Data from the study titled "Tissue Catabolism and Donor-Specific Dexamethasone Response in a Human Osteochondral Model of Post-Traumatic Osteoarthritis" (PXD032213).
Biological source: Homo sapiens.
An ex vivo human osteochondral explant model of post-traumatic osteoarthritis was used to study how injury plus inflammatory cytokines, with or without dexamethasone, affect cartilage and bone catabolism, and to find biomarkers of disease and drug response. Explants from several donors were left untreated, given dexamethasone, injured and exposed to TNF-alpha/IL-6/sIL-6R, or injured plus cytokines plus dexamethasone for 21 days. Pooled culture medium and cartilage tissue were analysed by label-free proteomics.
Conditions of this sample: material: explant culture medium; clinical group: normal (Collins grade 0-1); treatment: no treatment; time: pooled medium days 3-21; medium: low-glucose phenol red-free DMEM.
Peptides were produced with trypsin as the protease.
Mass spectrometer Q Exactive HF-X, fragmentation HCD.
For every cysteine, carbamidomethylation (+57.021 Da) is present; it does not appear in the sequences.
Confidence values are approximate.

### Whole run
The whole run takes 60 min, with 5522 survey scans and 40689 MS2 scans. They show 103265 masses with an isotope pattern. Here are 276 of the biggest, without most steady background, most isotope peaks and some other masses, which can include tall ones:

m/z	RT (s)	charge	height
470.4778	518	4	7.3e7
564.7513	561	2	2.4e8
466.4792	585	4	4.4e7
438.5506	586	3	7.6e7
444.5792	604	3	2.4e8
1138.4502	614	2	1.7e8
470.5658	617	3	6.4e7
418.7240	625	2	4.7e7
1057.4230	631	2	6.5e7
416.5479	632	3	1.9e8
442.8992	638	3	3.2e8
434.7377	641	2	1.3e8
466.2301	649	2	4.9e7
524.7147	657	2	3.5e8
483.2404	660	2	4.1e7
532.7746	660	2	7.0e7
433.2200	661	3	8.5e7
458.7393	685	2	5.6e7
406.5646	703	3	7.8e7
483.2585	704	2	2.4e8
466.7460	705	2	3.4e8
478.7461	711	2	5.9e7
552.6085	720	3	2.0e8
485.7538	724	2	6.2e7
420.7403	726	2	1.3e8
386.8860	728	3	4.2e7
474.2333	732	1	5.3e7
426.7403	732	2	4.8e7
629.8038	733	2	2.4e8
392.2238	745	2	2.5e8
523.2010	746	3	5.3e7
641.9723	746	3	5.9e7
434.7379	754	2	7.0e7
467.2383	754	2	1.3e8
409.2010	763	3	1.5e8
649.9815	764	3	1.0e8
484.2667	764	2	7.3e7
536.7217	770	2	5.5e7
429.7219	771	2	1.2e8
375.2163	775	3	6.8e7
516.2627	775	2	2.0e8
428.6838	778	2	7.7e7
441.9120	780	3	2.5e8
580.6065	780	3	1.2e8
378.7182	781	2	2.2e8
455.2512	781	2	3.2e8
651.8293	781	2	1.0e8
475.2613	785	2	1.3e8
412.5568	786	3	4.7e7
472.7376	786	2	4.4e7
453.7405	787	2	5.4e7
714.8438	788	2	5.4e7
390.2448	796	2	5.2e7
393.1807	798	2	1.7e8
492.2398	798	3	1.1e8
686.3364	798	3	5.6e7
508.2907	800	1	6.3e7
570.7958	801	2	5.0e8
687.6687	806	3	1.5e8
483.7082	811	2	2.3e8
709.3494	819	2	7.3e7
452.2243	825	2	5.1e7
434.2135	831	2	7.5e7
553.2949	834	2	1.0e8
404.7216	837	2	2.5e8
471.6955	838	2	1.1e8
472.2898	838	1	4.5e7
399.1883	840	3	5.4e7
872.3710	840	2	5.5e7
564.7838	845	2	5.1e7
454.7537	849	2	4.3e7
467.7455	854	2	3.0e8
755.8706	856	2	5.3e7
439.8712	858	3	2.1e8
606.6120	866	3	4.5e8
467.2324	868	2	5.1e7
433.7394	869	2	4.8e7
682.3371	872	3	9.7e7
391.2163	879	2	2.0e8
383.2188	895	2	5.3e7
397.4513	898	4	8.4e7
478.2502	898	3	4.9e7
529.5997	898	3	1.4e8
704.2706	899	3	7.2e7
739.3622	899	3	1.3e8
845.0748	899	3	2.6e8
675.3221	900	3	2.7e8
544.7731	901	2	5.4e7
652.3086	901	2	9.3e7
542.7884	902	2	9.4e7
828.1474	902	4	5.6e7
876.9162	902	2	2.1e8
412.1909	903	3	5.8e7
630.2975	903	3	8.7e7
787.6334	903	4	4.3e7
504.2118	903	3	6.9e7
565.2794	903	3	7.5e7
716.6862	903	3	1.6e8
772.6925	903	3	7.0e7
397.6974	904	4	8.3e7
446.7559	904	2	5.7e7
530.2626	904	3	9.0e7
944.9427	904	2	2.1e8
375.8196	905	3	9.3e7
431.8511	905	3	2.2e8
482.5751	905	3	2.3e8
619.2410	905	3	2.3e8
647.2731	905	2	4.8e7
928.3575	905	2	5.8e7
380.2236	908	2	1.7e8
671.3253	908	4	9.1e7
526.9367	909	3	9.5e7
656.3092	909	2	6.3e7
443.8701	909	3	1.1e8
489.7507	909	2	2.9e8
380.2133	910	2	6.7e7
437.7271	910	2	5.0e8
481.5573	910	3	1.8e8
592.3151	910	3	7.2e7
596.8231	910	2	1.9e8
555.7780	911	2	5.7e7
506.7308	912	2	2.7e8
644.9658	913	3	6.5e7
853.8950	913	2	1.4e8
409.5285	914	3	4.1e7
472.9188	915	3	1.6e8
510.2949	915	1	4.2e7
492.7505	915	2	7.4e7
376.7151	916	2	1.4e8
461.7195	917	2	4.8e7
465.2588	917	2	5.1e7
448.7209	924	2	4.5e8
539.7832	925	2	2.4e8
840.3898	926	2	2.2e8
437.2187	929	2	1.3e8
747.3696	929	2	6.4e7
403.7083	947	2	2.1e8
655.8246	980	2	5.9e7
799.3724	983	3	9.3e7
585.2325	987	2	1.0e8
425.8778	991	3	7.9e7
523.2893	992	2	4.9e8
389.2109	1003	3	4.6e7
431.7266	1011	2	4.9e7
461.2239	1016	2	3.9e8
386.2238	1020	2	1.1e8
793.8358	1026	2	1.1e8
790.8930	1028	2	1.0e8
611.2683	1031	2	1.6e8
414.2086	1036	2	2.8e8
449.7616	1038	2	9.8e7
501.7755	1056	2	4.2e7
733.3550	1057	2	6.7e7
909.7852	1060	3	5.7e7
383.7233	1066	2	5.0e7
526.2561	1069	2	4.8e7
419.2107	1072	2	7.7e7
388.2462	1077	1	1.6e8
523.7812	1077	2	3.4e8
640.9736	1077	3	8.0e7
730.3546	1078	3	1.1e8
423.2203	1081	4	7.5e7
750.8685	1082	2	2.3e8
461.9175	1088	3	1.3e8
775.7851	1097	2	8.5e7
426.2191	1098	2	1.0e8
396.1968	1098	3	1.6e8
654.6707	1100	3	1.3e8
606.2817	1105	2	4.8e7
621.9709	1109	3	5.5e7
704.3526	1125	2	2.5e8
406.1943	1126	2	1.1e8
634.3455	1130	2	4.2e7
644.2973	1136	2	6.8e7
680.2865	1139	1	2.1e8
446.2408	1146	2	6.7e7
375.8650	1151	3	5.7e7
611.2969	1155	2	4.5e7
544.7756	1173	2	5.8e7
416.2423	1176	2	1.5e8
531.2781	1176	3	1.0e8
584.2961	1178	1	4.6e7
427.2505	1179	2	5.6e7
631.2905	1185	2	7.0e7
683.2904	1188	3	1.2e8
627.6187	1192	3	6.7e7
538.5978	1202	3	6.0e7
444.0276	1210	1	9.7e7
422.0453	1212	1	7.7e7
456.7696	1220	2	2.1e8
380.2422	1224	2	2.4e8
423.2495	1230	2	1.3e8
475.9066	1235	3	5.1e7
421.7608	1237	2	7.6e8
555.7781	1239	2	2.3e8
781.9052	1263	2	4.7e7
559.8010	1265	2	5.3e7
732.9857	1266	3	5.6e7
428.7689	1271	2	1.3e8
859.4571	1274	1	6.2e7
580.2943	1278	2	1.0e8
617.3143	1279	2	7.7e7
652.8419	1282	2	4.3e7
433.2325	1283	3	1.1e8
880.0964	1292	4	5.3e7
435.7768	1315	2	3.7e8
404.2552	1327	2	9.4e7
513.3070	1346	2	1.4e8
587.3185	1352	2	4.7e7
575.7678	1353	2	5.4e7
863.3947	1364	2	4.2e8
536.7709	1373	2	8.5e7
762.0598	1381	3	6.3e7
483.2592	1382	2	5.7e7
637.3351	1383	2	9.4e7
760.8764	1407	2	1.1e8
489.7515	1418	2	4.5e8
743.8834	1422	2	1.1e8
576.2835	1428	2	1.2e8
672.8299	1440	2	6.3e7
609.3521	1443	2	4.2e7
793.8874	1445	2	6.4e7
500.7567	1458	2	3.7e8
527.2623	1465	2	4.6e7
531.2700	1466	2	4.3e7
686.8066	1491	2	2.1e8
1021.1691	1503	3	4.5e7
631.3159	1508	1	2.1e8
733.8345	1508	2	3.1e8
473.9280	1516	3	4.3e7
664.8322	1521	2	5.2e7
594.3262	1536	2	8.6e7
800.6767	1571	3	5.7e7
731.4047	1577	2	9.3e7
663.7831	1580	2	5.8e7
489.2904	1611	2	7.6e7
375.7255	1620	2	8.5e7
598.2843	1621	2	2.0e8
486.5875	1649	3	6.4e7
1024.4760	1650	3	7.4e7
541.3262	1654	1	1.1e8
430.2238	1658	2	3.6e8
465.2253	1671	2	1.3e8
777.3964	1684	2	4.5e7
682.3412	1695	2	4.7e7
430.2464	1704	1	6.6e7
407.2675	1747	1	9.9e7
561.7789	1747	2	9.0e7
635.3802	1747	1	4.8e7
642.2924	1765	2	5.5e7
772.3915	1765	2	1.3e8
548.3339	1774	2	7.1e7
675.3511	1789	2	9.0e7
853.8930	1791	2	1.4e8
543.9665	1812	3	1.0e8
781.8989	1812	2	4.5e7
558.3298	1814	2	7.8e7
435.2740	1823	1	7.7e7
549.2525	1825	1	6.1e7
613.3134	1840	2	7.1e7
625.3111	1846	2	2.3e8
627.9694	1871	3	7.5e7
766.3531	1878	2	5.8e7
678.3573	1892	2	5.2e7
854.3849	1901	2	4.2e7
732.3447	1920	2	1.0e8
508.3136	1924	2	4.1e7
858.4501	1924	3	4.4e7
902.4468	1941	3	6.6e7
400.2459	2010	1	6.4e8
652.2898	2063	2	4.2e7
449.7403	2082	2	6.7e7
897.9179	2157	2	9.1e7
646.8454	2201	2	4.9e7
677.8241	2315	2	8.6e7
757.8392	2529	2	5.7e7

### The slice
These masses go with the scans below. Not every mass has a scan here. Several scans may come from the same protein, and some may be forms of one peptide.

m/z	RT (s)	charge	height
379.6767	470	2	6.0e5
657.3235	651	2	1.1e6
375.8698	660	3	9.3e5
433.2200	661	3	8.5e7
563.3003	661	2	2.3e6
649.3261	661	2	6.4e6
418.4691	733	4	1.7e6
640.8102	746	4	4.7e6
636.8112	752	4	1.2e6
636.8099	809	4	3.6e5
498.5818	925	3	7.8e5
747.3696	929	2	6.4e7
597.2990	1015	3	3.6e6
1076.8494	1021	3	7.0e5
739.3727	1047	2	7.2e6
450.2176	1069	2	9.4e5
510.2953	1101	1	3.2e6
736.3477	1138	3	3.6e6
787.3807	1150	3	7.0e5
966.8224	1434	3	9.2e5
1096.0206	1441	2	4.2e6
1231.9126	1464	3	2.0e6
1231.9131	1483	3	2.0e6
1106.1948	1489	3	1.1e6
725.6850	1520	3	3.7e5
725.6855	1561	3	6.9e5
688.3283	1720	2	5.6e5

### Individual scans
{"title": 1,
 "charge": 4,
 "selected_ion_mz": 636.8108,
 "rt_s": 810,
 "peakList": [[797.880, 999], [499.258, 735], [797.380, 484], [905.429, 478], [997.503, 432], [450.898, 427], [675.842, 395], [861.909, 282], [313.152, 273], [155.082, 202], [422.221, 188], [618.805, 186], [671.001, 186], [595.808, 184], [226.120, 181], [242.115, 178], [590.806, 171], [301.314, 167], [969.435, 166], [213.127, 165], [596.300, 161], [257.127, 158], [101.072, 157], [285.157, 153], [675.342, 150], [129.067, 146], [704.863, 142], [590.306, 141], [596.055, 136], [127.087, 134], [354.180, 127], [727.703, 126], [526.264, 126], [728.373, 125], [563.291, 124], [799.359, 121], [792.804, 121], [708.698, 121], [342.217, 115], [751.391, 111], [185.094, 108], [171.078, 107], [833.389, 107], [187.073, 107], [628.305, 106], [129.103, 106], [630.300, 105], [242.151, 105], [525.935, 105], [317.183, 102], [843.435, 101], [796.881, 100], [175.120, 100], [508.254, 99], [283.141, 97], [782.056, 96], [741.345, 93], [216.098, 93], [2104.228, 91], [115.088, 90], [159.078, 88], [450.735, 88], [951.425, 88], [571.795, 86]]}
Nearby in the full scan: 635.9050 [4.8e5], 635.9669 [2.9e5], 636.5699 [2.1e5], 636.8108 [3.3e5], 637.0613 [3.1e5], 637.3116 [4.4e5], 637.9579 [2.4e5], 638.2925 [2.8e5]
Peaks accounted for: 175.12 = y1, 675.34 = y6, 843.44 = y8, 422.22 = y8^2+, 450.74 = y9^2+, 997.50 = y10, 499.26 = y10^2+, 563.29 = y12^2+, 675.84 = y14^2+, 450.90 = y14^3+, 525.94 = y17^3+, 187.07 = b2, 799.36 = b8, 969.44 = b10, 728.37 = y7-H2O, 526.26 = y11-NH3^2+, 618.81 = y13-NH3^2+, 951.43 = b10-H2O, 159.08 = a2, 226.12 = internal GPA, 257.13 = internal QGA, 283.14 = internal GPQ, 354.18 = internal AGPQ, 508.25 = internal PAGPQG, 101.07 = imm Q
Proposed sequence: GEQGP[Oxidation]KGEP[Oxidation]GPAGPQGAPGPAGEEGKR
Conf.: 35%
From: Collagen alpha-1(II) chain (COL2A1, P02458), if the peptide is right

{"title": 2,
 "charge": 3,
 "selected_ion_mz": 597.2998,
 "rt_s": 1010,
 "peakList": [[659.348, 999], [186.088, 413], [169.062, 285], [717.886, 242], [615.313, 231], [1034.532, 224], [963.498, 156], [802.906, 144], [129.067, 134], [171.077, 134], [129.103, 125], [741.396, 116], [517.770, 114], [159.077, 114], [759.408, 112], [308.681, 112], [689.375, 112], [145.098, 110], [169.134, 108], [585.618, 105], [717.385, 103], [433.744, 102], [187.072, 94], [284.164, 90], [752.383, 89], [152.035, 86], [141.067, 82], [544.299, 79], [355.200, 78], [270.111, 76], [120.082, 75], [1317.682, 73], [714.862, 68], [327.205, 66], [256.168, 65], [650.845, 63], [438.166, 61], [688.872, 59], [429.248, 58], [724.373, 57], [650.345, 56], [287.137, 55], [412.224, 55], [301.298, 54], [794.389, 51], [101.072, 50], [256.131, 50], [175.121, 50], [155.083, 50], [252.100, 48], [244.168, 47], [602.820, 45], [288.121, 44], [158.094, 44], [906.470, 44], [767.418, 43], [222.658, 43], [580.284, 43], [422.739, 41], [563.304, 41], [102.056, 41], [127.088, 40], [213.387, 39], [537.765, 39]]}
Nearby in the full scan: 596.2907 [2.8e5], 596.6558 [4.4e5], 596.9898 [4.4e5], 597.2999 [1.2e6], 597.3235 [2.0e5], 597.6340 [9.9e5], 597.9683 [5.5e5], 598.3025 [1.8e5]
Peaks accounted for: no ion series assigned
Proposed sequence: unknown

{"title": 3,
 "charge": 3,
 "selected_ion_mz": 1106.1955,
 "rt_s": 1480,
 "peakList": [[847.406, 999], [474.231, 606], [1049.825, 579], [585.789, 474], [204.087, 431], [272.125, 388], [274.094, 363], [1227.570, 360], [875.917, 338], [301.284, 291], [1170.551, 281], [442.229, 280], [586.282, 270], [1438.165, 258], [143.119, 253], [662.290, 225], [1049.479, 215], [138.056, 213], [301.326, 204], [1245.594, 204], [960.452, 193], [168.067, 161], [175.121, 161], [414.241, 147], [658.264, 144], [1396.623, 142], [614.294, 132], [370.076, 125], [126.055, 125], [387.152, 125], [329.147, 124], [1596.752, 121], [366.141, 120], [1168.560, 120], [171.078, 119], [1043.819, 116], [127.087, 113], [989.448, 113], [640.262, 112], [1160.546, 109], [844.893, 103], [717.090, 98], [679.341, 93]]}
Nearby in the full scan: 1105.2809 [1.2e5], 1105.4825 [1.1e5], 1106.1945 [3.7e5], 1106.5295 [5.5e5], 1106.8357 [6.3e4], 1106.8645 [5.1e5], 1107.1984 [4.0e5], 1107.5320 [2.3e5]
Peaks accounted for: 175.12 = y1, 474.23 = y4, 662.29 = y6, 960.45 = y9, 1170.55 = y11, 585.79 = y11^2+, 1227.57 = y12, 614.29 = y12^2+, 1596.75 = y16, 847.41 = y17^2+, 875.92 = y18^2+, 1438.17 = y31^2+, 442.23 = b5, 143.12 = a2, 171.08 = internal P[Oxidation]G, 272.13 = internal P[Oxidation]GT, 329.15 = internal GTP[Oxidation]G, 387.15 = internal P[Oxidation]GTD
Proposed sequence: GLP[Oxidation]GTP[Oxidation]GTDGP[Oxidation]KGASGPAGPP[Oxidation]GAQGPP[Oxidation]GLQGMP[Oxidation]GER
Conf.: 35%
From: Collagen alpha-1(II) chain (COL2A1, P02458), if the peptide is right

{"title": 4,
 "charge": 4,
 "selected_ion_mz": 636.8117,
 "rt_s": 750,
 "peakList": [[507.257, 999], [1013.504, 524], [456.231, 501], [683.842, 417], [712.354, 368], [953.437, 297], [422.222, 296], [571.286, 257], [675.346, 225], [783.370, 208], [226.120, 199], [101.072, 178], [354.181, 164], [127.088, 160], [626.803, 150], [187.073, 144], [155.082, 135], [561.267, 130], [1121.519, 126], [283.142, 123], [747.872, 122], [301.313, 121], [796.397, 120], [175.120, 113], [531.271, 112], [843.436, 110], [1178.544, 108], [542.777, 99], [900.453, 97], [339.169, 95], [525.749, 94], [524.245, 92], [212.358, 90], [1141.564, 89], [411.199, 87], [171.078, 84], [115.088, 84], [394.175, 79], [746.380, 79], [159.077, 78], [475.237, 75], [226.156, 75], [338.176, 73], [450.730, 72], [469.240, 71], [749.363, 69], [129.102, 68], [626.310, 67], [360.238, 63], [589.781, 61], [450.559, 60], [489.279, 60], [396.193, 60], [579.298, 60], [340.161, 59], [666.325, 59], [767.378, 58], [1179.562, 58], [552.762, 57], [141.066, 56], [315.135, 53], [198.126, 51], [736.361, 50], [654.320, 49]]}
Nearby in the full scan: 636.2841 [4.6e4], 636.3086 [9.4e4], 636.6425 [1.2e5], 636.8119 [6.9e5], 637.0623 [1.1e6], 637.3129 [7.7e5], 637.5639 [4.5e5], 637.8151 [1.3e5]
Peaks accounted for: 175.12 = y1, 360.24 = y3, 489.28 = y4, 675.35 = y6, 338.18 = y6^2+, 746.38 = y7, 843.44 = y8, 422.22 = y8^2+, 900.45 = y9, 450.73 = y9^2+, 1013.50 = y10, 507.26 = y10^2+, 542.78 = y11^2+, 1141.56 = y12, 571.29 = y12^2+, 683.84 = y14^2+, 456.23 = y14^3+, 712.35 = y15^2+, 475.24 = y15^3+, 747.87 = y16^2+, 796.40 = y17^2+, 531.27 = y17^3+, 187.07 = b2, 315.14 = b3, 654.32 = b7, 783.37 = b8, 953.44 = b10, 525.75 = b11^2+, 1121.52 = b12, 561.27 = b12^2+, 1178.54 = b13, 589.78 = b13^2+, 626.31 = y13-H2O^2+, 626.80 = y13-NH3^2+, 579.30 = b6-H2O, 159.08 = a2, 127.09 = internal GP-CO, 155.08 = internal GP, 171.08 = internal P[Oxidation]G, 198.13 = internal PQ-CO, 226.12 = internal PQ, 226.16 = internal PK, 283.14 = internal QGP, 339.17 = internal P[Oxidation]GPA, 340.16 = internal GPQG, 354.18 = internal AGPQ, 396.19 = internal P[Oxidation]GPAG, 524.25 = internal PQGAP[Oxidation]G, 101.07 = imm Q
Proposed sequence: GEQGPKGEP[Oxidation]GPAGPQGAP[Oxidation]GPAGEEGKR
Conf.: 75%
From: Collagen alpha-1(II) chain (COL2A1, P02458), if the peptide is right

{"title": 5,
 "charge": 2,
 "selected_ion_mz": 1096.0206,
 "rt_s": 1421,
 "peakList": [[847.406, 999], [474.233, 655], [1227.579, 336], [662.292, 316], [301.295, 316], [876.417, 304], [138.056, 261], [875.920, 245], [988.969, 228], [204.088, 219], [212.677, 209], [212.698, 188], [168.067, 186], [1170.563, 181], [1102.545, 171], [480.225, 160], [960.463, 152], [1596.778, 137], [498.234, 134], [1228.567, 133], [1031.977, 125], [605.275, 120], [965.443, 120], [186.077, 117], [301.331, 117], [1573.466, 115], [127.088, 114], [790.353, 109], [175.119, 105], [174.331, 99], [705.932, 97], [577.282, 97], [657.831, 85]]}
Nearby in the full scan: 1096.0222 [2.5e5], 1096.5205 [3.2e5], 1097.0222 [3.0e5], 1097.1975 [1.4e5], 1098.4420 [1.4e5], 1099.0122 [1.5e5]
Peaks accounted for: 175.12 = y1, 474.23 = y4, 605.28 = y5, 662.29 = y6, 790.35 = y7, 960.46 = y9, 1170.56 = y11, 1227.58 = y12, 847.41 = y17^2+, 875.92 = y18^2+, 1031.98 = y22^2+, 498.23 = b7, 480.23 = b7-H2O, 577.28 = b8-H2O, 876.42 = y18^2+ isotope
Proposed sequence: GASGPAGPP[Oxidation]GAQGPP[Oxidation]GLQGMP[Oxidation]GER
Conf.: 35%
From: Collagen alpha-1(II) chain (COL2A1, P02458), if the peptide is right

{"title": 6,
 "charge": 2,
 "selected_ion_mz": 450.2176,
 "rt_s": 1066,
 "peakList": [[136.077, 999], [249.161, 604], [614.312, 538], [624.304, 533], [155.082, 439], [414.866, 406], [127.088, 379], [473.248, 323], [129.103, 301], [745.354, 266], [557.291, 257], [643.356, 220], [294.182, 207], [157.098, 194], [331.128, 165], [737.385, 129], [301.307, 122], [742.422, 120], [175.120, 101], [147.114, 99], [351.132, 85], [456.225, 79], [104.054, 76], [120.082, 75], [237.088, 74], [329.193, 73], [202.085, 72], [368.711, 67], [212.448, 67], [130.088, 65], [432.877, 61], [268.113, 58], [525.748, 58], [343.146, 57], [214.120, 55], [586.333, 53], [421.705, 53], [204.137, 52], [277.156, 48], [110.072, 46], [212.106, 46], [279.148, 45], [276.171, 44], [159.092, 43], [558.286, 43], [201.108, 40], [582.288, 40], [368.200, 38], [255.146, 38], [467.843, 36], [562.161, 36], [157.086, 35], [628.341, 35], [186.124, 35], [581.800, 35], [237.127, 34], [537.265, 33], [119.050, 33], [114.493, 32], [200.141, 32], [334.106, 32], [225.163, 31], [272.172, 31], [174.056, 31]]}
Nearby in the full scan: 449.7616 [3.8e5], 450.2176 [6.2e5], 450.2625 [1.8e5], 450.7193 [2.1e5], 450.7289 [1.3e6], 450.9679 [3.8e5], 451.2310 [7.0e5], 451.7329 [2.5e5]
Peaks accounted for: 175.12 = y1, 272.17 = y2, 329.19 = y3, 557.29 = y5, 279.15 = y5^2+, 614.31 = y6, 745.35 = y7, 421.71 = y8^2+, 155.08 = b2, 343.15 = b4, 255.15 = y2-NH3, 268.11 = b3-H2O, 127.09 = a2, 104.05 = imm M
Proposed sequence: GPMGPMGPR
Conf.: 99%
From: Collagen alpha-1(II) chain (COL2A1, P02458)

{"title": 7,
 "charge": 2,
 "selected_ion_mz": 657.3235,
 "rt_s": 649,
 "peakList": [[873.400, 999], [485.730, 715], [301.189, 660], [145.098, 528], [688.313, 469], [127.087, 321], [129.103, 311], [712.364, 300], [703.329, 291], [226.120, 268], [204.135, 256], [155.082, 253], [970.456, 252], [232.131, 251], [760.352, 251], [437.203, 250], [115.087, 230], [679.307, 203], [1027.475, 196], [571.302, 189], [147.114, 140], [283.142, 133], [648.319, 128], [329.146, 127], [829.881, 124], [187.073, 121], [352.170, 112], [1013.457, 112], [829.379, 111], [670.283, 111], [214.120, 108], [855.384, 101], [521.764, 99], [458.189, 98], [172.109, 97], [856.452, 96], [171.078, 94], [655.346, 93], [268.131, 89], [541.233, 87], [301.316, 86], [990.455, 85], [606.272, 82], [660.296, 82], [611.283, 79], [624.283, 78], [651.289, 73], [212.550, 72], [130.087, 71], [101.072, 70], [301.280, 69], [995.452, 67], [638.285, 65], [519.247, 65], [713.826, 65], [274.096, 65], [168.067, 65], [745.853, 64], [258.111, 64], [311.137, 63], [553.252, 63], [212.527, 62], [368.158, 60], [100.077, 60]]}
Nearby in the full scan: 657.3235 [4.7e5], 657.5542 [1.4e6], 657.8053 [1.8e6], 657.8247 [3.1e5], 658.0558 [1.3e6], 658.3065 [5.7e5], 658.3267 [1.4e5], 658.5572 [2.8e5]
Peaks accounted for: no ion series assigned
Proposed sequence: no peptide assigned

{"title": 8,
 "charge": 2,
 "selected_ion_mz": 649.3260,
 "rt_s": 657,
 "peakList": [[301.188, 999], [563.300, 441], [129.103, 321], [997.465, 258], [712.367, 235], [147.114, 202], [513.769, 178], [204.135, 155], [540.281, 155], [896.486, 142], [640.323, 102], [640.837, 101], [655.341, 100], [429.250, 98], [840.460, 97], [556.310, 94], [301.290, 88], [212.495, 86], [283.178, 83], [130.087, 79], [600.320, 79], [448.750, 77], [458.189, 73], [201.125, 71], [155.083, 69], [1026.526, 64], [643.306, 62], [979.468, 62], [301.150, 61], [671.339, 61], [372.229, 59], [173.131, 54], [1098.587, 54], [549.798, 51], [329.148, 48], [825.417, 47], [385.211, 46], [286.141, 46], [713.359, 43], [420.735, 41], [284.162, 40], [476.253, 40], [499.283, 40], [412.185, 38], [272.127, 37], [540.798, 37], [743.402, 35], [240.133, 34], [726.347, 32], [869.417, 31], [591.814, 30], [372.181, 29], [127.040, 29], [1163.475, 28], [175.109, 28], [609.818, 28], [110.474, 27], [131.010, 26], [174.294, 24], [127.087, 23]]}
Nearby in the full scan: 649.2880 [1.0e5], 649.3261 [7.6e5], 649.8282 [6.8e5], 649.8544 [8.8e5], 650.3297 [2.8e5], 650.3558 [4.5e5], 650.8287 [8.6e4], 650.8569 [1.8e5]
Peaks accounted for: 147.11 = y1, 204.14 = y2, 301.19 = y3, 372.23 = y4, 429.25 = y5, 655.34 = y7, 712.37 = y8, 840.46 = y9, 420.74 = y9^2+, 1026.53 = y11, 513.77 = y11^2+, 563.30 = y12^2+, 272.13 = b3, 329.15 = b4, 458.19 = b5, 643.31 = b7, 869.42 = b9, 997.47 = b11, 129.10 = y1-H2O, 130.09 = y1-NH3, 283.18 = y3-H2O, 284.16 = y3-NH3, 540.28 = y6-H2O, 476.25 = y10-H2O^2+, 979.47 = b11-H2O, 301.15 = a4, 640.32 = precursor-H2O^2+, 127.09 = internal GP-CO, 155.08 = internal GP, 286.14 = internal VGE
Proposed sequence: GDVGEKGPEGAPGK
Conf.: 99%
From: Collagen alpha-1(II) chain (COL2A1, P02458)

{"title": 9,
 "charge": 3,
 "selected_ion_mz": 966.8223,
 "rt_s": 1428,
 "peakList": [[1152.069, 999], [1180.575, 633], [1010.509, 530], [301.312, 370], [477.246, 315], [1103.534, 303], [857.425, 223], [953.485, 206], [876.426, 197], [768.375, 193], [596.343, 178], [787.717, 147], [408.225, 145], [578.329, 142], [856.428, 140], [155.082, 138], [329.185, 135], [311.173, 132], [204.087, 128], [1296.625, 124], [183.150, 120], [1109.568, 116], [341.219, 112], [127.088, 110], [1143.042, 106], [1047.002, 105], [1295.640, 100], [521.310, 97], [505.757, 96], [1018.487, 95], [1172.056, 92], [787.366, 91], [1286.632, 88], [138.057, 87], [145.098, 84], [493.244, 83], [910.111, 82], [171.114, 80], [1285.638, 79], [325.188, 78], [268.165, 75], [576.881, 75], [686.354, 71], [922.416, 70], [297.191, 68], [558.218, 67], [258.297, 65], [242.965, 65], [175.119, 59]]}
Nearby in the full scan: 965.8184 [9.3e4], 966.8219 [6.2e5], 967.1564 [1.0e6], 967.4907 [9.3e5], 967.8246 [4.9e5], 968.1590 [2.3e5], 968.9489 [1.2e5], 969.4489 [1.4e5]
Peaks accounted for: 175.12 = y1, 686.35 = y8, 856.43 = y10, 953.49 = y11, 477.25 = y11^2+, 1010.51 = y12, 505.76 = y12^2+, 1109.57 = y13, 1295.64 = y15, 1018.49 = y23^2+, 1047.00 = y24^2+, 1103.53 = y25^2+, 1152.07 = y26^2+, 1180.58 = y27^2+, 1285.64 = y29^2+, 171.11 = b2, 329.19 = b4, 596.34 = b7, 768.38 = y17-NH3^2+, 1143.04 = y26-H2O^2+, 1172.06 = y27-NH3^2+, 311.17 = b4-H2O, 408.23 = b5-H2O, 521.31 = b6-H2O, 578.33 = b7-H2O, 127.09 = internal GP-CO, 155.08 = internal GP, 268.17 = internal GPI, 325.19 = internal GPIG, 493.24 = internal PP[Oxidation]GPAG
Proposed sequence: GLTGPIGPP[Oxidation]GP[Oxidation]AGANGEKGEVGPP[Oxidation]GPAGSAGAR
Conf.: 40%
From: Collagen alpha-1(II) chain (COL2A1, P02458), if the peptide is right

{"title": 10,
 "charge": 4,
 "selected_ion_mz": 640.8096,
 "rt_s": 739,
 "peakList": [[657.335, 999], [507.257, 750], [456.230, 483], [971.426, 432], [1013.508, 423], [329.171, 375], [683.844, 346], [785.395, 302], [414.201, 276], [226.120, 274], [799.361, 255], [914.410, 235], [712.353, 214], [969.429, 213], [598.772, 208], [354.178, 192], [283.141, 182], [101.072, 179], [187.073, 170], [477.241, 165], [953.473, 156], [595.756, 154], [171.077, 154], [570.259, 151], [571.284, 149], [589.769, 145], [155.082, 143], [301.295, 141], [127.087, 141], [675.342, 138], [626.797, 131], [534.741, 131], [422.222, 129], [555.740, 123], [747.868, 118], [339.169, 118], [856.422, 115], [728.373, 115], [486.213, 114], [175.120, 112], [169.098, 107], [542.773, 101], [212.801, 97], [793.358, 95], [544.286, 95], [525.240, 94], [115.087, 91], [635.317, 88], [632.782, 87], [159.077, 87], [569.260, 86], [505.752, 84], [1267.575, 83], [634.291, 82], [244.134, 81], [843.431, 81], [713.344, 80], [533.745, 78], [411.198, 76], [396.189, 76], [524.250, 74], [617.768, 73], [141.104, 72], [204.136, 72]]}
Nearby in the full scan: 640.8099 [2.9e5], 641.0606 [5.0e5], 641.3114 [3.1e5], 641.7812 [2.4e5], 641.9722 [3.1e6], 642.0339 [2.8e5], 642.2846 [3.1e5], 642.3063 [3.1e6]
Peaks accounted for: 175.12 = y1, 675.34 = y6, 843.43 = y8, 422.22 = y8^2+, 1013.51 = y10, 507.26 = y10^2+, 542.77 = y11^2+, 571.28 = y12^2+, 635.32 = y13^2+, 683.84 = y14^2+, 456.23 = y14^3+, 712.35 = y15^2+, 747.87 = y16^2+, 187.07 = b2, 799.36 = b8, 969.43 = b10, 533.75 = b11^2+, 569.26 = b12^2+, 657.34 = y6-H2O, 329.17 = y6-H2O^2+, 728.37 = y7-H2O, 626.80 = y13-NH3^2+, 525.24 = b11-NH3^2+, 159.08 = a2, 127.09 = internal GP-CO, 141.10 = internal PA-CO, 155.08 = internal GP, 169.10 = internal PA, 171.08 = internal GP[Oxidation], 226.12 = internal PQ, 283.14 = internal GPQ, 339.17 = internal P[Oxidation]GPA, 354.18 = internal AGPQ, 396.19 = internal P[Oxidation]GPAG, 524.25 = internal PQGAP[Oxidation]G, 101.07 = imm Q
Proposed sequence: GEQGP[Oxidation]KGEP[Oxidation]GPAGPQGAP[Oxidation]GPAGEEGKR
Conf.: 70%
From: Collagen alpha-1(II) chain (COL2A1, P02458), if the peptide is right

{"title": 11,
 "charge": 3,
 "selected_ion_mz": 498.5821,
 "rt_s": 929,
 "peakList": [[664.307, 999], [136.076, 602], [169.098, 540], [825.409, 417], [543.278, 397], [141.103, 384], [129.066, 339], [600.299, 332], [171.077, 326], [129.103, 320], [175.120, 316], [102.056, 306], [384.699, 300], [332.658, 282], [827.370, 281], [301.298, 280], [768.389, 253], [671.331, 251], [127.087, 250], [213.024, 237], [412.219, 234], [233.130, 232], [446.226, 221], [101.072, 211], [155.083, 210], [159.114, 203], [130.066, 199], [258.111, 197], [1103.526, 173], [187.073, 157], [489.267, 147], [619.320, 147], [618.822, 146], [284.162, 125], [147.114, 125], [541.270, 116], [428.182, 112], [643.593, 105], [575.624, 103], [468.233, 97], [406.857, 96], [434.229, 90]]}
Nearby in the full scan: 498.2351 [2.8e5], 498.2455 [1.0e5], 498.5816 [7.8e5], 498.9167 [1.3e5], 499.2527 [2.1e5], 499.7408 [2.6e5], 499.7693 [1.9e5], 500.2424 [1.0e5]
Peaks accounted for: 147.11 = y1, 446.23 = y4, 543.28 = y5, 600.30 = y6, 671.33 = y7, 768.39 = y8, 384.70 = y8^2+, 825.41 = y9, 618.82 = y13^2+, 129.07 = b2, 258.11 = b3, 428.18 = b5, 541.27 = b6, 129.10 = y1-H2O, 130.07 = y2-NH3^2+, 468.23 = y10-H2O^2+, 101.07 = a2, 284.16 = internal P[Oxidation]GL, 412.22 = internal P[Oxidation]GLQ, 102.06 = imm E, 619.32 = y13^2+ isotope
Proposed sequence: AGEP[Oxidation]GLQGPAGPP[Oxidation]GEK
Conf.: 70%
From: Collagen alpha-1(II) chain (COL2A1, P02458), if the peptide is right

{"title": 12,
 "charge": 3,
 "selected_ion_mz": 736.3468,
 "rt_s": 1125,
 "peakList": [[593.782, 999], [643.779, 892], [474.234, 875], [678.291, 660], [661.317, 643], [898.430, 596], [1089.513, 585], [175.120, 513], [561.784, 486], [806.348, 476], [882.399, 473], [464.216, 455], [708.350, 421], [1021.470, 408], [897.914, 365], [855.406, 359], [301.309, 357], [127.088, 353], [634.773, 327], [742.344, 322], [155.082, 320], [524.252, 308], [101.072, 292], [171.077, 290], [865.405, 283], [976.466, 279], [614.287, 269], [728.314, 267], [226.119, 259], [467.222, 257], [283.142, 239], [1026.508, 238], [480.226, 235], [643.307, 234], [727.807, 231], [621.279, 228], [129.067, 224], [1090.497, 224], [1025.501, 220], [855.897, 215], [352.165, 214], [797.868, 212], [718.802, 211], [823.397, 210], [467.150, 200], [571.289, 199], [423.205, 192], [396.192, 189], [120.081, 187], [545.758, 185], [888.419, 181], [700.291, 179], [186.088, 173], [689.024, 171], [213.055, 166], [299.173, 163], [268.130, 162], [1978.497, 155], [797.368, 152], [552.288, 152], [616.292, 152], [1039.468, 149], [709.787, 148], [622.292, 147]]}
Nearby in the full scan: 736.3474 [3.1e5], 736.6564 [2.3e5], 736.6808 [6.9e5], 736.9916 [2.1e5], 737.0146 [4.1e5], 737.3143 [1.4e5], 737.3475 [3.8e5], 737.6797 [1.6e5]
Peaks accounted for: 175.12 = y1, 474.23 = y4, 621.28 = y5, 678.29 = y6, 806.35 = y7, 976.47 = y9, 1089.51 = y10, 593.78 = y11^2+, 622.29 = y12^2+, 855.41 = y17^2+, 129.07 = b2, 1021.47 = b13, 1025.50 = y10-CH4SO, 561.78 = y11-CH4SO^2+, 797.87 = y16-H2O^2+, 352.17 = b5-H2O, 423.21 = b6-H2O, 480.23 = b7-H2O, 101.07 = a2, 226.12 = internal GPA, 268.13 = internal GPP[Oxidation], 283.14 = internal QGP, 299.17 = internal GLQ, 396.19 = internal QGPP[Oxidation], 524.25 = internal PP[Oxidation]GAQG, 1026.51 = y10-CH4SO isotope
Proposed sequence: GASGPAGPP[Oxidation]GAQGPP[Oxidation]GLQGM[Oxidation]P[Oxidation]GER
Conf.: 35%
From: Collagen alpha-1(II) chain (COL2A1, P02458), if the peptide is right

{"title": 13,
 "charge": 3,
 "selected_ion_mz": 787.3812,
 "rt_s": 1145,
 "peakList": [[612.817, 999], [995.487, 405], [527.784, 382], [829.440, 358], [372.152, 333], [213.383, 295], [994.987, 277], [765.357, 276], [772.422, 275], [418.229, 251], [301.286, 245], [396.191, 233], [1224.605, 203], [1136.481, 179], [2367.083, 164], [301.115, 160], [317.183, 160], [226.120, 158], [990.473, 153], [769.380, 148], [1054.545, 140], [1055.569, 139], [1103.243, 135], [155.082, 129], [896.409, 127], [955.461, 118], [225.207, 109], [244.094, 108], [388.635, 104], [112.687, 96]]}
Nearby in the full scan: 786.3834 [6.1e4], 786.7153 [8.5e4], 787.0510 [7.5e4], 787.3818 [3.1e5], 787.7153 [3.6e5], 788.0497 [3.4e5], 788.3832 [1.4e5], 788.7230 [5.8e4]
Peaks accounted for: 317.18 = y3, 418.23 = y4, 772.42 = y8, 829.44 = y9, 1054.55 = y11, 527.78 = y11^2+, 1224.61 = y13, 612.82 = y13^2+, 994.99 = y22^2+, 244.09 = b3, 301.12 = b4, 372.15 = b5, 1136.48 = b14, 155.08 = internal GP, 226.12 = internal PQ, 396.19 = internal P[Oxidation]GPQ, 995.49 = y22^2+ isotope
Proposed sequence: GDAGAP[Oxidation]GPQGPSGAP[Oxidation]GPQGPTGVTGP[Oxidation]K
Conf.: 30%
From: Collagen alpha-1(II) chain (COL2A1, P02458), if the peptide is right

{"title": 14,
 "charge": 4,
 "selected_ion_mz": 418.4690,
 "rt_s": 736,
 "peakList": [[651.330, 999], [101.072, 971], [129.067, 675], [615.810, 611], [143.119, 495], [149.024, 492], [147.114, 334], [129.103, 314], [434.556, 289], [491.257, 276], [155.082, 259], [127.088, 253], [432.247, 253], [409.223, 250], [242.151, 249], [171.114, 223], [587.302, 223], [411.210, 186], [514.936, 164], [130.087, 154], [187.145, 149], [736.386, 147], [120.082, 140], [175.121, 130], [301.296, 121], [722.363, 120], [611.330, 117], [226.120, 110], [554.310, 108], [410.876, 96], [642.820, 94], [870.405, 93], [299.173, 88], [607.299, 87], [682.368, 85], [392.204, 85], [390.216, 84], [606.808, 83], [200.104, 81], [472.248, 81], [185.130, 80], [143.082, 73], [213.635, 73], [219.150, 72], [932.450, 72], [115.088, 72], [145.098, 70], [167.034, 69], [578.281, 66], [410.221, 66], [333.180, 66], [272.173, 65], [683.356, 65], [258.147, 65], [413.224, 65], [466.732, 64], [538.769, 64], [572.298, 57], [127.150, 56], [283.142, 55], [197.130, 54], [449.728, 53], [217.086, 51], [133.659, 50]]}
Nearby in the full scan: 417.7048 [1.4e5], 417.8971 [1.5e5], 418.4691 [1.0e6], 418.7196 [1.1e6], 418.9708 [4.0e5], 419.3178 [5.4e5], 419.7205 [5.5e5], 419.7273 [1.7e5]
Peaks accounted for: 147.11 = y1, 333.18 = y3, 432.25 = y4, 932.45 = y9, 466.73 = y9^2+, 587.30 = y11^2+, 615.81 = y12^2+, 410.88 = y12^3+, 651.33 = y13^2+, 434.56 = y13^3+, 472.25 = y14^3+, 736.39 = y15^2+, 491.26 = y15^3+, 514.94 = y16^3+, 129.07 = b2, 200.10 = b3, 129.10 = y1-H2O, 130.09 = y1-NH3, 258.15 = y2-H2O, 606.81 = y12-H2O^2+, 607.30 = y12-NH3^2+, 642.82 = y13-NH3^2+, 101.07 = a2, 115.09 = internal AA-CO, 143.08 = internal AA, 143.12 = internal GI-CO, 171.11 = internal GI, 185.13 = internal IA, 242.15 = internal P[Oxidation]K, 299.17 = internal GP[Oxidation]K
Proposed sequence: GAAGIAGP[Oxidation]KGDRGDVGEK
Conf.: 65%
From: Collagen alpha-1(II) chain (COL2A1, P02458), if the peptide is right

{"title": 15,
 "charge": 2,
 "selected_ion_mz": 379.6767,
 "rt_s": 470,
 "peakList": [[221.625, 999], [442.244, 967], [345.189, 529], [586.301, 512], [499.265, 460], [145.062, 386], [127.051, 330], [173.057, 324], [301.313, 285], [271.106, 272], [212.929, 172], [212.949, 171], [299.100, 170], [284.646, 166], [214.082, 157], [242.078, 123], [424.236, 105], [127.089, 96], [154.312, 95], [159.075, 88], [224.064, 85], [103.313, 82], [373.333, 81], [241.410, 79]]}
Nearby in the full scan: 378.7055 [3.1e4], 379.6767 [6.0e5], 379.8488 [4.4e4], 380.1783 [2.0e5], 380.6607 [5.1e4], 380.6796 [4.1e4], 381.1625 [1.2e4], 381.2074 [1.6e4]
Peaks accounted for: 345.19 = y3, 442.24 = y4, 221.63 = y4^2+, 499.27 = y5, 586.30 = y6, 173.06 = b2, 424.24 = y4-H2O, 284.65 = y6-H2O^2+, 242.08 = b3-H2O, 299.10 = b4-H2O, 145.06 = a2
Proposed sequence: GDSGPP[Oxidation]GR
Conf.: 70%
From: Collagen alpha-1(II) chain (COL2A1, P02458), if the peptide is right

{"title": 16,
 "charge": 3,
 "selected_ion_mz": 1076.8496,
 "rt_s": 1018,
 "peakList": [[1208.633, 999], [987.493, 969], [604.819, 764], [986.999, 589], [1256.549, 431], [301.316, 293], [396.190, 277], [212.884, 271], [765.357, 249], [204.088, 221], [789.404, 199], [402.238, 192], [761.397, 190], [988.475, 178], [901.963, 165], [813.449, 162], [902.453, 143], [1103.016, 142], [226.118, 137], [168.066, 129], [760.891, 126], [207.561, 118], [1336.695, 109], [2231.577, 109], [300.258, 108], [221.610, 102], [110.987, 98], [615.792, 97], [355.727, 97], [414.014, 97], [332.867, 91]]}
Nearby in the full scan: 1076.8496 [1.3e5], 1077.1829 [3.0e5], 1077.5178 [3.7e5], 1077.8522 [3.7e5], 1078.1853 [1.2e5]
Peaks accounted for: 402.24 = y4, 813.45 = y9, 1208.63 = y13, 604.82 = y13^2+, 1336.70 = y15, 760.89 = y17^2+, 789.40 = y18^2+, 901.96 = y20^2+, 987.00 = y22^2+, 1256.55 = b14, 226.12 = internal PQ, 396.19 = internal P[Oxidation]GPQ, 761.40 = y17^2+ isotope, 987.49 = y22^2+ isotope
Proposed sequence: GEQGEAGQKGDAGAP[Oxidation]GPQGPSGAP[Oxidation]GPQGPTGVTGPK
Conf.: 35%
From: Collagen alpha-1(II) chain (COL2A1, P02458), if the peptide is right

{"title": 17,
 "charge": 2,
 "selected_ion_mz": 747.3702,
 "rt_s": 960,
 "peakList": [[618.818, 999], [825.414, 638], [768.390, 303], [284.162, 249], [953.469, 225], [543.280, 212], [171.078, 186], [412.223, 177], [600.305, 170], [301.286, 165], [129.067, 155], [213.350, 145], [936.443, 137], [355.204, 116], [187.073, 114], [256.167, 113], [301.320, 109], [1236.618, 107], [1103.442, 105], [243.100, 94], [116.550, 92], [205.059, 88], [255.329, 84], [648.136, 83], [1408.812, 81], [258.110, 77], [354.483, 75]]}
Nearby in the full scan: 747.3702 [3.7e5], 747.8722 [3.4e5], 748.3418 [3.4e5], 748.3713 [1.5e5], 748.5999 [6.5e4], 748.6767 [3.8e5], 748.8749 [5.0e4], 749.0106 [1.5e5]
Peaks accounted for: 543.28 = y5, 600.31 = y6, 768.39 = y8, 825.41 = y9, 953.47 = y10, 1236.62 = y13, 618.82 = y13^2+, 129.07 = b2, 258.11 = b3, 936.44 = y10-NH3, 171.08 = internal P[Oxidation]G, 187.07 = internal GE, 243.10 = internal EP[Oxidation], 284.16 = internal P[Oxidation]GL, 412.22 = internal P[Oxidation]GLQ
Proposed sequence: AGEP[Oxidation]GLQGPAGPP[Oxidation]GEK
Conf.: 35%
From: Collagen alpha-1(II) chain (COL2A1, P02458), if the peptide is right

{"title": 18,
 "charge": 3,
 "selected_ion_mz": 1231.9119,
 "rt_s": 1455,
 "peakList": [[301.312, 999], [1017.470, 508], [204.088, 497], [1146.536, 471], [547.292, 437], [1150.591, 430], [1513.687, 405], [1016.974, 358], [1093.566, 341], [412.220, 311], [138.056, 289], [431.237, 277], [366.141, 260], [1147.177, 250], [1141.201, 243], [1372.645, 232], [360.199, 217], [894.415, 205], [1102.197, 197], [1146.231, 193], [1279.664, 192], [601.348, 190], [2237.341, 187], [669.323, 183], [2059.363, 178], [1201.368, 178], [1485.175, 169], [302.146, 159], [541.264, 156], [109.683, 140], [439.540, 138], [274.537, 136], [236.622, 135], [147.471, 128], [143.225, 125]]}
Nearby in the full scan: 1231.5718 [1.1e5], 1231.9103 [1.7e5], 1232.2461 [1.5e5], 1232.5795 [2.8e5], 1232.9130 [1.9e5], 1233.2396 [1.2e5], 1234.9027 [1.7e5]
Peaks accounted for: 360.20 = y3, 431.24 = y4, 601.35 = y6, 1093.57 = y11, 547.29 = y11^2+, 1150.59 = y12, 1279.66 = y13, 1016.97 = y22^2+, 541.26 = b6, 669.32 = b7, 894.42 = b10, 412.22 = internal P[Oxidation]GLQ, 1017.47 = y22^2+ isotope
Proposed sequence: AGEP[Oxidation]GLQGPAGPP[Oxidation]GEKGEPGDDGPSGAEGPP[Oxidation]GPQGLAGQR
Conf.: 30%
From: Collagen alpha-1(II) chain (COL2A1, P02458), if the peptide is right

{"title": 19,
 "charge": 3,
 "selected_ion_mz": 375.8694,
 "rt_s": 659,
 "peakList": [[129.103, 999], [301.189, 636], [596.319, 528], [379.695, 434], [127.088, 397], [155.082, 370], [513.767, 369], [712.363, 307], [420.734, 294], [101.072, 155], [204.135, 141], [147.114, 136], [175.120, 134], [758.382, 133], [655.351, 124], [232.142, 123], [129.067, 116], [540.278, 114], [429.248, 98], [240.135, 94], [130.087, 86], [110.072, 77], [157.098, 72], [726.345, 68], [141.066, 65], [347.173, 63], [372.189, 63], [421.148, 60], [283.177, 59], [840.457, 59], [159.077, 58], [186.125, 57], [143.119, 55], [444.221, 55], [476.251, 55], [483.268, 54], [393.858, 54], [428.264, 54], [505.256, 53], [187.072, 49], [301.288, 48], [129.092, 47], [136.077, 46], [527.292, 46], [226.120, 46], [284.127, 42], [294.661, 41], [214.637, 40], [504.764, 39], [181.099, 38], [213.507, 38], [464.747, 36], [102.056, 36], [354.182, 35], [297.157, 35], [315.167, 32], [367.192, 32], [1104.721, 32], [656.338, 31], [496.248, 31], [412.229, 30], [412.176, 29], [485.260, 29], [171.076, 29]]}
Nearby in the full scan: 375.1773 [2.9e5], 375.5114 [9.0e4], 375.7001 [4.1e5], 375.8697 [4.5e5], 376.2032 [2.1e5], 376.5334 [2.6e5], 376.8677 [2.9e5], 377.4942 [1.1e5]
Against scan 8, the neutral mass is about 172.05 Da lighter. The two peak together, so the shorter may have broken off the longer in the ion source. The peaks in common include scan 8's y2, y3, y5, y7, y8, y9, y9^2+ and y11^2+. Moved by the same mass: that scan's b4 to 157.10 (b2 here).
Peaks accounted for: 147.11 = y1, 204.14 = y2, 301.19 = y3, 429.25 = y5, 655.35 = y7, 712.36 = y8, 840.46 = y9, 420.73 = y9^2+, 485.26 = y10^2+, 513.77 = y11^2+, 157.10 = b2, 130.09 = y1-NH3, 186.13 = y2-H2O, 283.18 = y3-H2O, 540.28 = y6-H2O, 476.25 = y10-H2O^2+, 504.76 = y11-H2O^2+, 505.26 = y11-NH3^2+, 129.10 = a2, 101.07 = internal GA-CO, 127.09 = internal GP-CO, 129.07 = internal GA, 155.08 = internal GP, 159.08 = internal GE-CO, 187.07 = internal GE, 226.12 = internal GAP, 284.13 = internal GPE, 297.16 = internal GEK-H2O, 315.17 = internal GEK, 372.19 = internal GEKG, 102.06 = imm E
Proposed sequence: VGEKGPEGAPGK
Conf.: 99%
From: Collagen alpha-1(II) chain (COL2A1, P02458)

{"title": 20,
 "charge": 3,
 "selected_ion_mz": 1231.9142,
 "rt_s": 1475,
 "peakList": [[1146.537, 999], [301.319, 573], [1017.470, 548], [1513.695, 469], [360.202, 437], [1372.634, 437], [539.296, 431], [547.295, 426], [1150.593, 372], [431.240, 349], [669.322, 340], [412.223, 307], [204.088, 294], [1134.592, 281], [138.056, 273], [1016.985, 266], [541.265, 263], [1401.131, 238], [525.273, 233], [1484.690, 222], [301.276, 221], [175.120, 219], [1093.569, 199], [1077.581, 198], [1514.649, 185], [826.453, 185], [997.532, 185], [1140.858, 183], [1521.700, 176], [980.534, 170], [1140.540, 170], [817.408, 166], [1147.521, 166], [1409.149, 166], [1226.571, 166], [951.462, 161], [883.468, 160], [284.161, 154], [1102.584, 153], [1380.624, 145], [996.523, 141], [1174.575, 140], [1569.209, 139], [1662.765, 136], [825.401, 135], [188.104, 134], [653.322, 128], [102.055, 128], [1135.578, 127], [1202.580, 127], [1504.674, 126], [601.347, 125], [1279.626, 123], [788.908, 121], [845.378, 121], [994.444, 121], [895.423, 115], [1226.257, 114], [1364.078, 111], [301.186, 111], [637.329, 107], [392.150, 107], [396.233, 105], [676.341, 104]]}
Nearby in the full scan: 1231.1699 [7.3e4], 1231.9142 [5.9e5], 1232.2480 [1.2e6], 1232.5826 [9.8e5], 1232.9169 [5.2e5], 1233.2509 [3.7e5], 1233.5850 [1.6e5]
Peaks accounted for: 175.12 = y1, 360.20 = y3, 431.24 = y4, 601.35 = y6, 826.45 = y8, 883.47 = y9, 996.52 = y10, 1093.57 = y11, 547.30 = y11^2+, 1150.59 = y12, 1279.63 = y13, 1016.99 = y22^2+, 1484.69 = y32^2+, 541.27 = b6, 669.32 = b7, 951.46 = b11, 1504.67 = y33-NH3^2+, 284.16 = internal P[Oxidation]GL, 412.22 = internal P[Oxidation]GLQ, 102.06 = imm E
Proposed sequence: AGEP[Oxidation]GLQGPAGPP[Oxidation]GEKGEPGDDGPSGAEGPP[Oxidation]GPQGLAGQR
Conf.: 25%
From: Collagen alpha-1(II) chain (COL2A1, P02458), if the peptide is right

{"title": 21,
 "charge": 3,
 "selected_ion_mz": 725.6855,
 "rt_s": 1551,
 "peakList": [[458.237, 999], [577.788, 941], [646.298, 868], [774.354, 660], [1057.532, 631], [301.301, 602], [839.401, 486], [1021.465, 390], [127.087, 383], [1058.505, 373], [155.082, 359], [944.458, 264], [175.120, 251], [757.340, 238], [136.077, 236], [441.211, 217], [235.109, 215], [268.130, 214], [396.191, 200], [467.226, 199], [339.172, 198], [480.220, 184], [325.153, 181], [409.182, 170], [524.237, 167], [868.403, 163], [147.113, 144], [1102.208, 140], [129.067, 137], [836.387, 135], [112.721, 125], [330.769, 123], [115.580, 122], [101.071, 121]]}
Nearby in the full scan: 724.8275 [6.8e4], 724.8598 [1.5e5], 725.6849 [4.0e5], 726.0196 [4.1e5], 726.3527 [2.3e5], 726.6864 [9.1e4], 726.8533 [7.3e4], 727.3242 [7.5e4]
Peaks accounted for: 175.12 = y1, 458.24 = y4, 646.30 = y6, 774.35 = y7, 944.46 = y9, 577.79 = y11^2+, 839.40 = y17^2+, 129.07 = b2, 441.21 = b6, 836.39 = b11, 1021.47 = b13, 757.34 = y7-NH3, 480.22 = b7-H2O, 101.07 = a2, 127.09 = internal GP-CO, 155.08 = internal GP, 268.13 = internal GPP[Oxidation], 325.15 = internal GPP[Oxidation]G, 396.19 = internal QGPP[Oxidation], 467.23 = internal PP[Oxidation]GAQ
Proposed sequence: GASGPAGPP[Oxidation]GAQGPP[Oxidation]GLQGMPGER
Conf.: 35%
From: Collagen alpha-1(II) chain (COL2A1, P02458), if the peptide is right

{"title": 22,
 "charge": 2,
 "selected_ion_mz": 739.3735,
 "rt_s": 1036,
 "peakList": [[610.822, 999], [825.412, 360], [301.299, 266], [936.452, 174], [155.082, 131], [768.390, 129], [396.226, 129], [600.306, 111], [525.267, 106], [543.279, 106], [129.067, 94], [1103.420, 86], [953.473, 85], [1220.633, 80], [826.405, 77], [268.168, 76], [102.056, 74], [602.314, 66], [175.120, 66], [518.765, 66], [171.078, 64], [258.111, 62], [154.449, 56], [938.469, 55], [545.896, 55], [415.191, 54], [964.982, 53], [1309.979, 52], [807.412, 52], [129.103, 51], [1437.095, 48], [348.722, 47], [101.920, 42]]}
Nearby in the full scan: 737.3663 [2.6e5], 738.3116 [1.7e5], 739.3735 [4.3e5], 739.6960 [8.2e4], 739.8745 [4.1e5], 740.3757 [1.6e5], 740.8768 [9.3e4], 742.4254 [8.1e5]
Peaks accounted for: 543.28 = y5, 600.31 = y6, 768.39 = y8, 825.41 = y9, 953.47 = y10, 1220.63 = y13, 610.82 = y13^2+, 129.07 = b2, 258.11 = b3, 525.27 = b6, 807.41 = b9, 129.10 = y1-H2O, 936.45 = y10-NH3, 602.31 = y13-NH3^2+, 155.08 = internal PG, 171.08 = internal P[Oxidation]G, 268.17 = internal PGL, 396.23 = internal PGLQ, 102.06 = imm E
Proposed sequence: AGEPGLQGPAGPP[Oxidation]GEK
Conf.: 70%
From: Collagen alpha-1(II) chain (COL2A1, P02458), if the peptide is right

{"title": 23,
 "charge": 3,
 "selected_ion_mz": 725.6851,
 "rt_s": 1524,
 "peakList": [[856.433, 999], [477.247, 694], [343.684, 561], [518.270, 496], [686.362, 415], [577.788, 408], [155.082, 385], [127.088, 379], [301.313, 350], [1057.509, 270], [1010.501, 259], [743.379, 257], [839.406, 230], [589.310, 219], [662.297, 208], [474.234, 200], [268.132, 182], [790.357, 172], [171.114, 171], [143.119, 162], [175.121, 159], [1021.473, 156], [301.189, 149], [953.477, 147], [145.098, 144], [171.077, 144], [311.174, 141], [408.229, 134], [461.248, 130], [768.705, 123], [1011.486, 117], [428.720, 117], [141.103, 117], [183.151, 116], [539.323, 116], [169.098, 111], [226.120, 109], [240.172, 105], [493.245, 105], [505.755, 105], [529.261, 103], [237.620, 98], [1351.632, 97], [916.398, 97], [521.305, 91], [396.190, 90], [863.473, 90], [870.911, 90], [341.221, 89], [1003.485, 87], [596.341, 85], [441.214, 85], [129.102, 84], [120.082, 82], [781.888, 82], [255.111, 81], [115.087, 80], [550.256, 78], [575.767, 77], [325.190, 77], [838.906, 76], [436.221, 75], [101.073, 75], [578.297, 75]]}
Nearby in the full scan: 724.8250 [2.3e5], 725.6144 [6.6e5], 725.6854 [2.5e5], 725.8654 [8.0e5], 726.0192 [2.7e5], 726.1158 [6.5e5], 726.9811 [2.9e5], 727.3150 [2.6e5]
Peaks accounted for: 175.12 = y1, 474.23 = y4, 237.62 = y4^2+, 662.30 = y6, 790.36 = y7, 1057.51 = y10, 529.26 = y10^2+, 577.79 = y11^2+, 839.41 = y17^2+, 441.21 = b6, 1021.47 = b13, 255.11 = b4-H2O, 101.07 = a2, 226.12 = internal GPA, 268.13 = internal GPP[Oxidation], 436.22 = internal PAGPP[Oxidation], 493.25 = internal PAGPP[Oxidation]G
Proposed sequence: GASGPAGPP[Oxidation]GAQGPPGLQGMP[Oxidation]GER
Conf.: 35%
From: Collagen alpha-1(II) chain (COL2A1, P02458), if the peptide is right

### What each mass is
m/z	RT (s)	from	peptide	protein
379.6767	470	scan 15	GDSGPP[Oxidation]GR (uncertain)	COL2A1, if the peptide is right
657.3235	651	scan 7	unknown	-
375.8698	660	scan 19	VGEKGPEGAPGK	COL2A1
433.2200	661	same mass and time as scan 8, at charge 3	GDVGEKGPEGAPGK	COL2A1
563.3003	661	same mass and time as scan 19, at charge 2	VGEKGPEGAPGK	COL2A1
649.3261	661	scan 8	GDVGEKGPEGAPGK	COL2A1
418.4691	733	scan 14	GAAGIAGP[Oxidation]KGDRGDVGEK (uncertain)	COL2A1, if the peptide is right
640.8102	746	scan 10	GEQGP[Oxidation]KGEP[Oxidation]GPAGPQGAP[Oxidation]GPAGEEGKR (uncertain)	COL2A1, if the peptide is right
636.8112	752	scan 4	GEQGPKGEP[Oxidation]GPAGPQGAP[Oxidation]GPAGEEGKR (uncertain)	COL2A1, if the peptide is right
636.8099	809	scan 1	GEQGP[Oxidation]KGEP[Oxidation]GPAGPQGAPGPAGEEGKR (only a guess)	COL2A1, if the peptide is right
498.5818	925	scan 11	AGEP[Oxidation]GLQGPAGPP[Oxidation]GEK (uncertain)	COL2A1, if the peptide is right
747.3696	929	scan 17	AGEP[Oxidation]GLQGPAGPP[Oxidation]GEK (only a guess)	COL2A1, if the peptide is right
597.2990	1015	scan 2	unknown	-
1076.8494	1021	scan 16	GEQGEAGQKGDAGAP[Oxidation]GPQGPSGAP[Oxidation]GPQGPTGVTGPK (only a guess)	COL2A1, if the peptide is right
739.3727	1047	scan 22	AGEPGLQGPAGPP[Oxidation]GEK (uncertain)	COL2A1, if the peptide is right
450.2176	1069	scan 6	GPMGPMGPR	COL2A1
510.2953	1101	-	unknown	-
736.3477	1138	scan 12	GASGPAGPP[Oxidation]GAQGPP[Oxidation]GLQGM[Oxidation]P[Oxidation]GER (only a guess)	COL2A1, if the peptide is right
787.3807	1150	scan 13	GDAGAP[Oxidation]GPQGPSGAP[Oxidation]GPQGPTGVTGP[Oxidation]K (only a guess)	COL2A1, if the peptide is right
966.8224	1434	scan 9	GLTGPIGPP[Oxidation]GP[Oxidation]AGANGEKGEVGPP[Oxidation]GPAGSAGAR (only a guess)	COL2A1, if the peptide is right
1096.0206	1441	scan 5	GASGPAGPP[Oxidation]GAQGPP[Oxidation]GLQGMP[Oxidation]GER (only a guess)	COL2A1, if the peptide is right
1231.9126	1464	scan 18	AGEP[Oxidation]GLQGPAGPP[Oxidation]GEKGEPGDDGPSGAEGPP[Oxidation]GPQGLAGQR (only a guess)	COL2A1, if the peptide is right
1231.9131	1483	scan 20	AGEP[Oxidation]GLQGPAGPP[Oxidation]GEKGEPGDDGPSGAEGPP[Oxidation]GPQGLAGQR (only a guess)	COL2A1, if the peptide is right
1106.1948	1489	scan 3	GLP[Oxidation]GTP[Oxidation]GTDGP[Oxidation]KGASGPAGPP[Oxidation]GAQGPP[Oxidation]GLQGMP[Oxidation]GER (only a guess)	COL2A1, if the peptide is right
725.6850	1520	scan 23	GASGPAGPP[Oxidation]GAQGPPGLQGMP[Oxidation]GER (only a guess)	COL2A1, if the peptide is right
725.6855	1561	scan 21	GASGPAGPP[Oxidation]GAQGPP[Oxidation]GLQGMPGER (only a guess)	COL2A1, if the peptide is right
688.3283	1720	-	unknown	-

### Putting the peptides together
- Scans 6, 8 and 19: 3 peptides of Collagen alpha-1(II) chain (COL2A1, P02458). These scans cover residues 201-209 and 768-781 of its 1487 residues. Scans 1, 3, 4, 5, 9, 10, 11, 12, 13, 14, 15, 16, 17, 18, 20, 21, 22 and 23 may belong here too.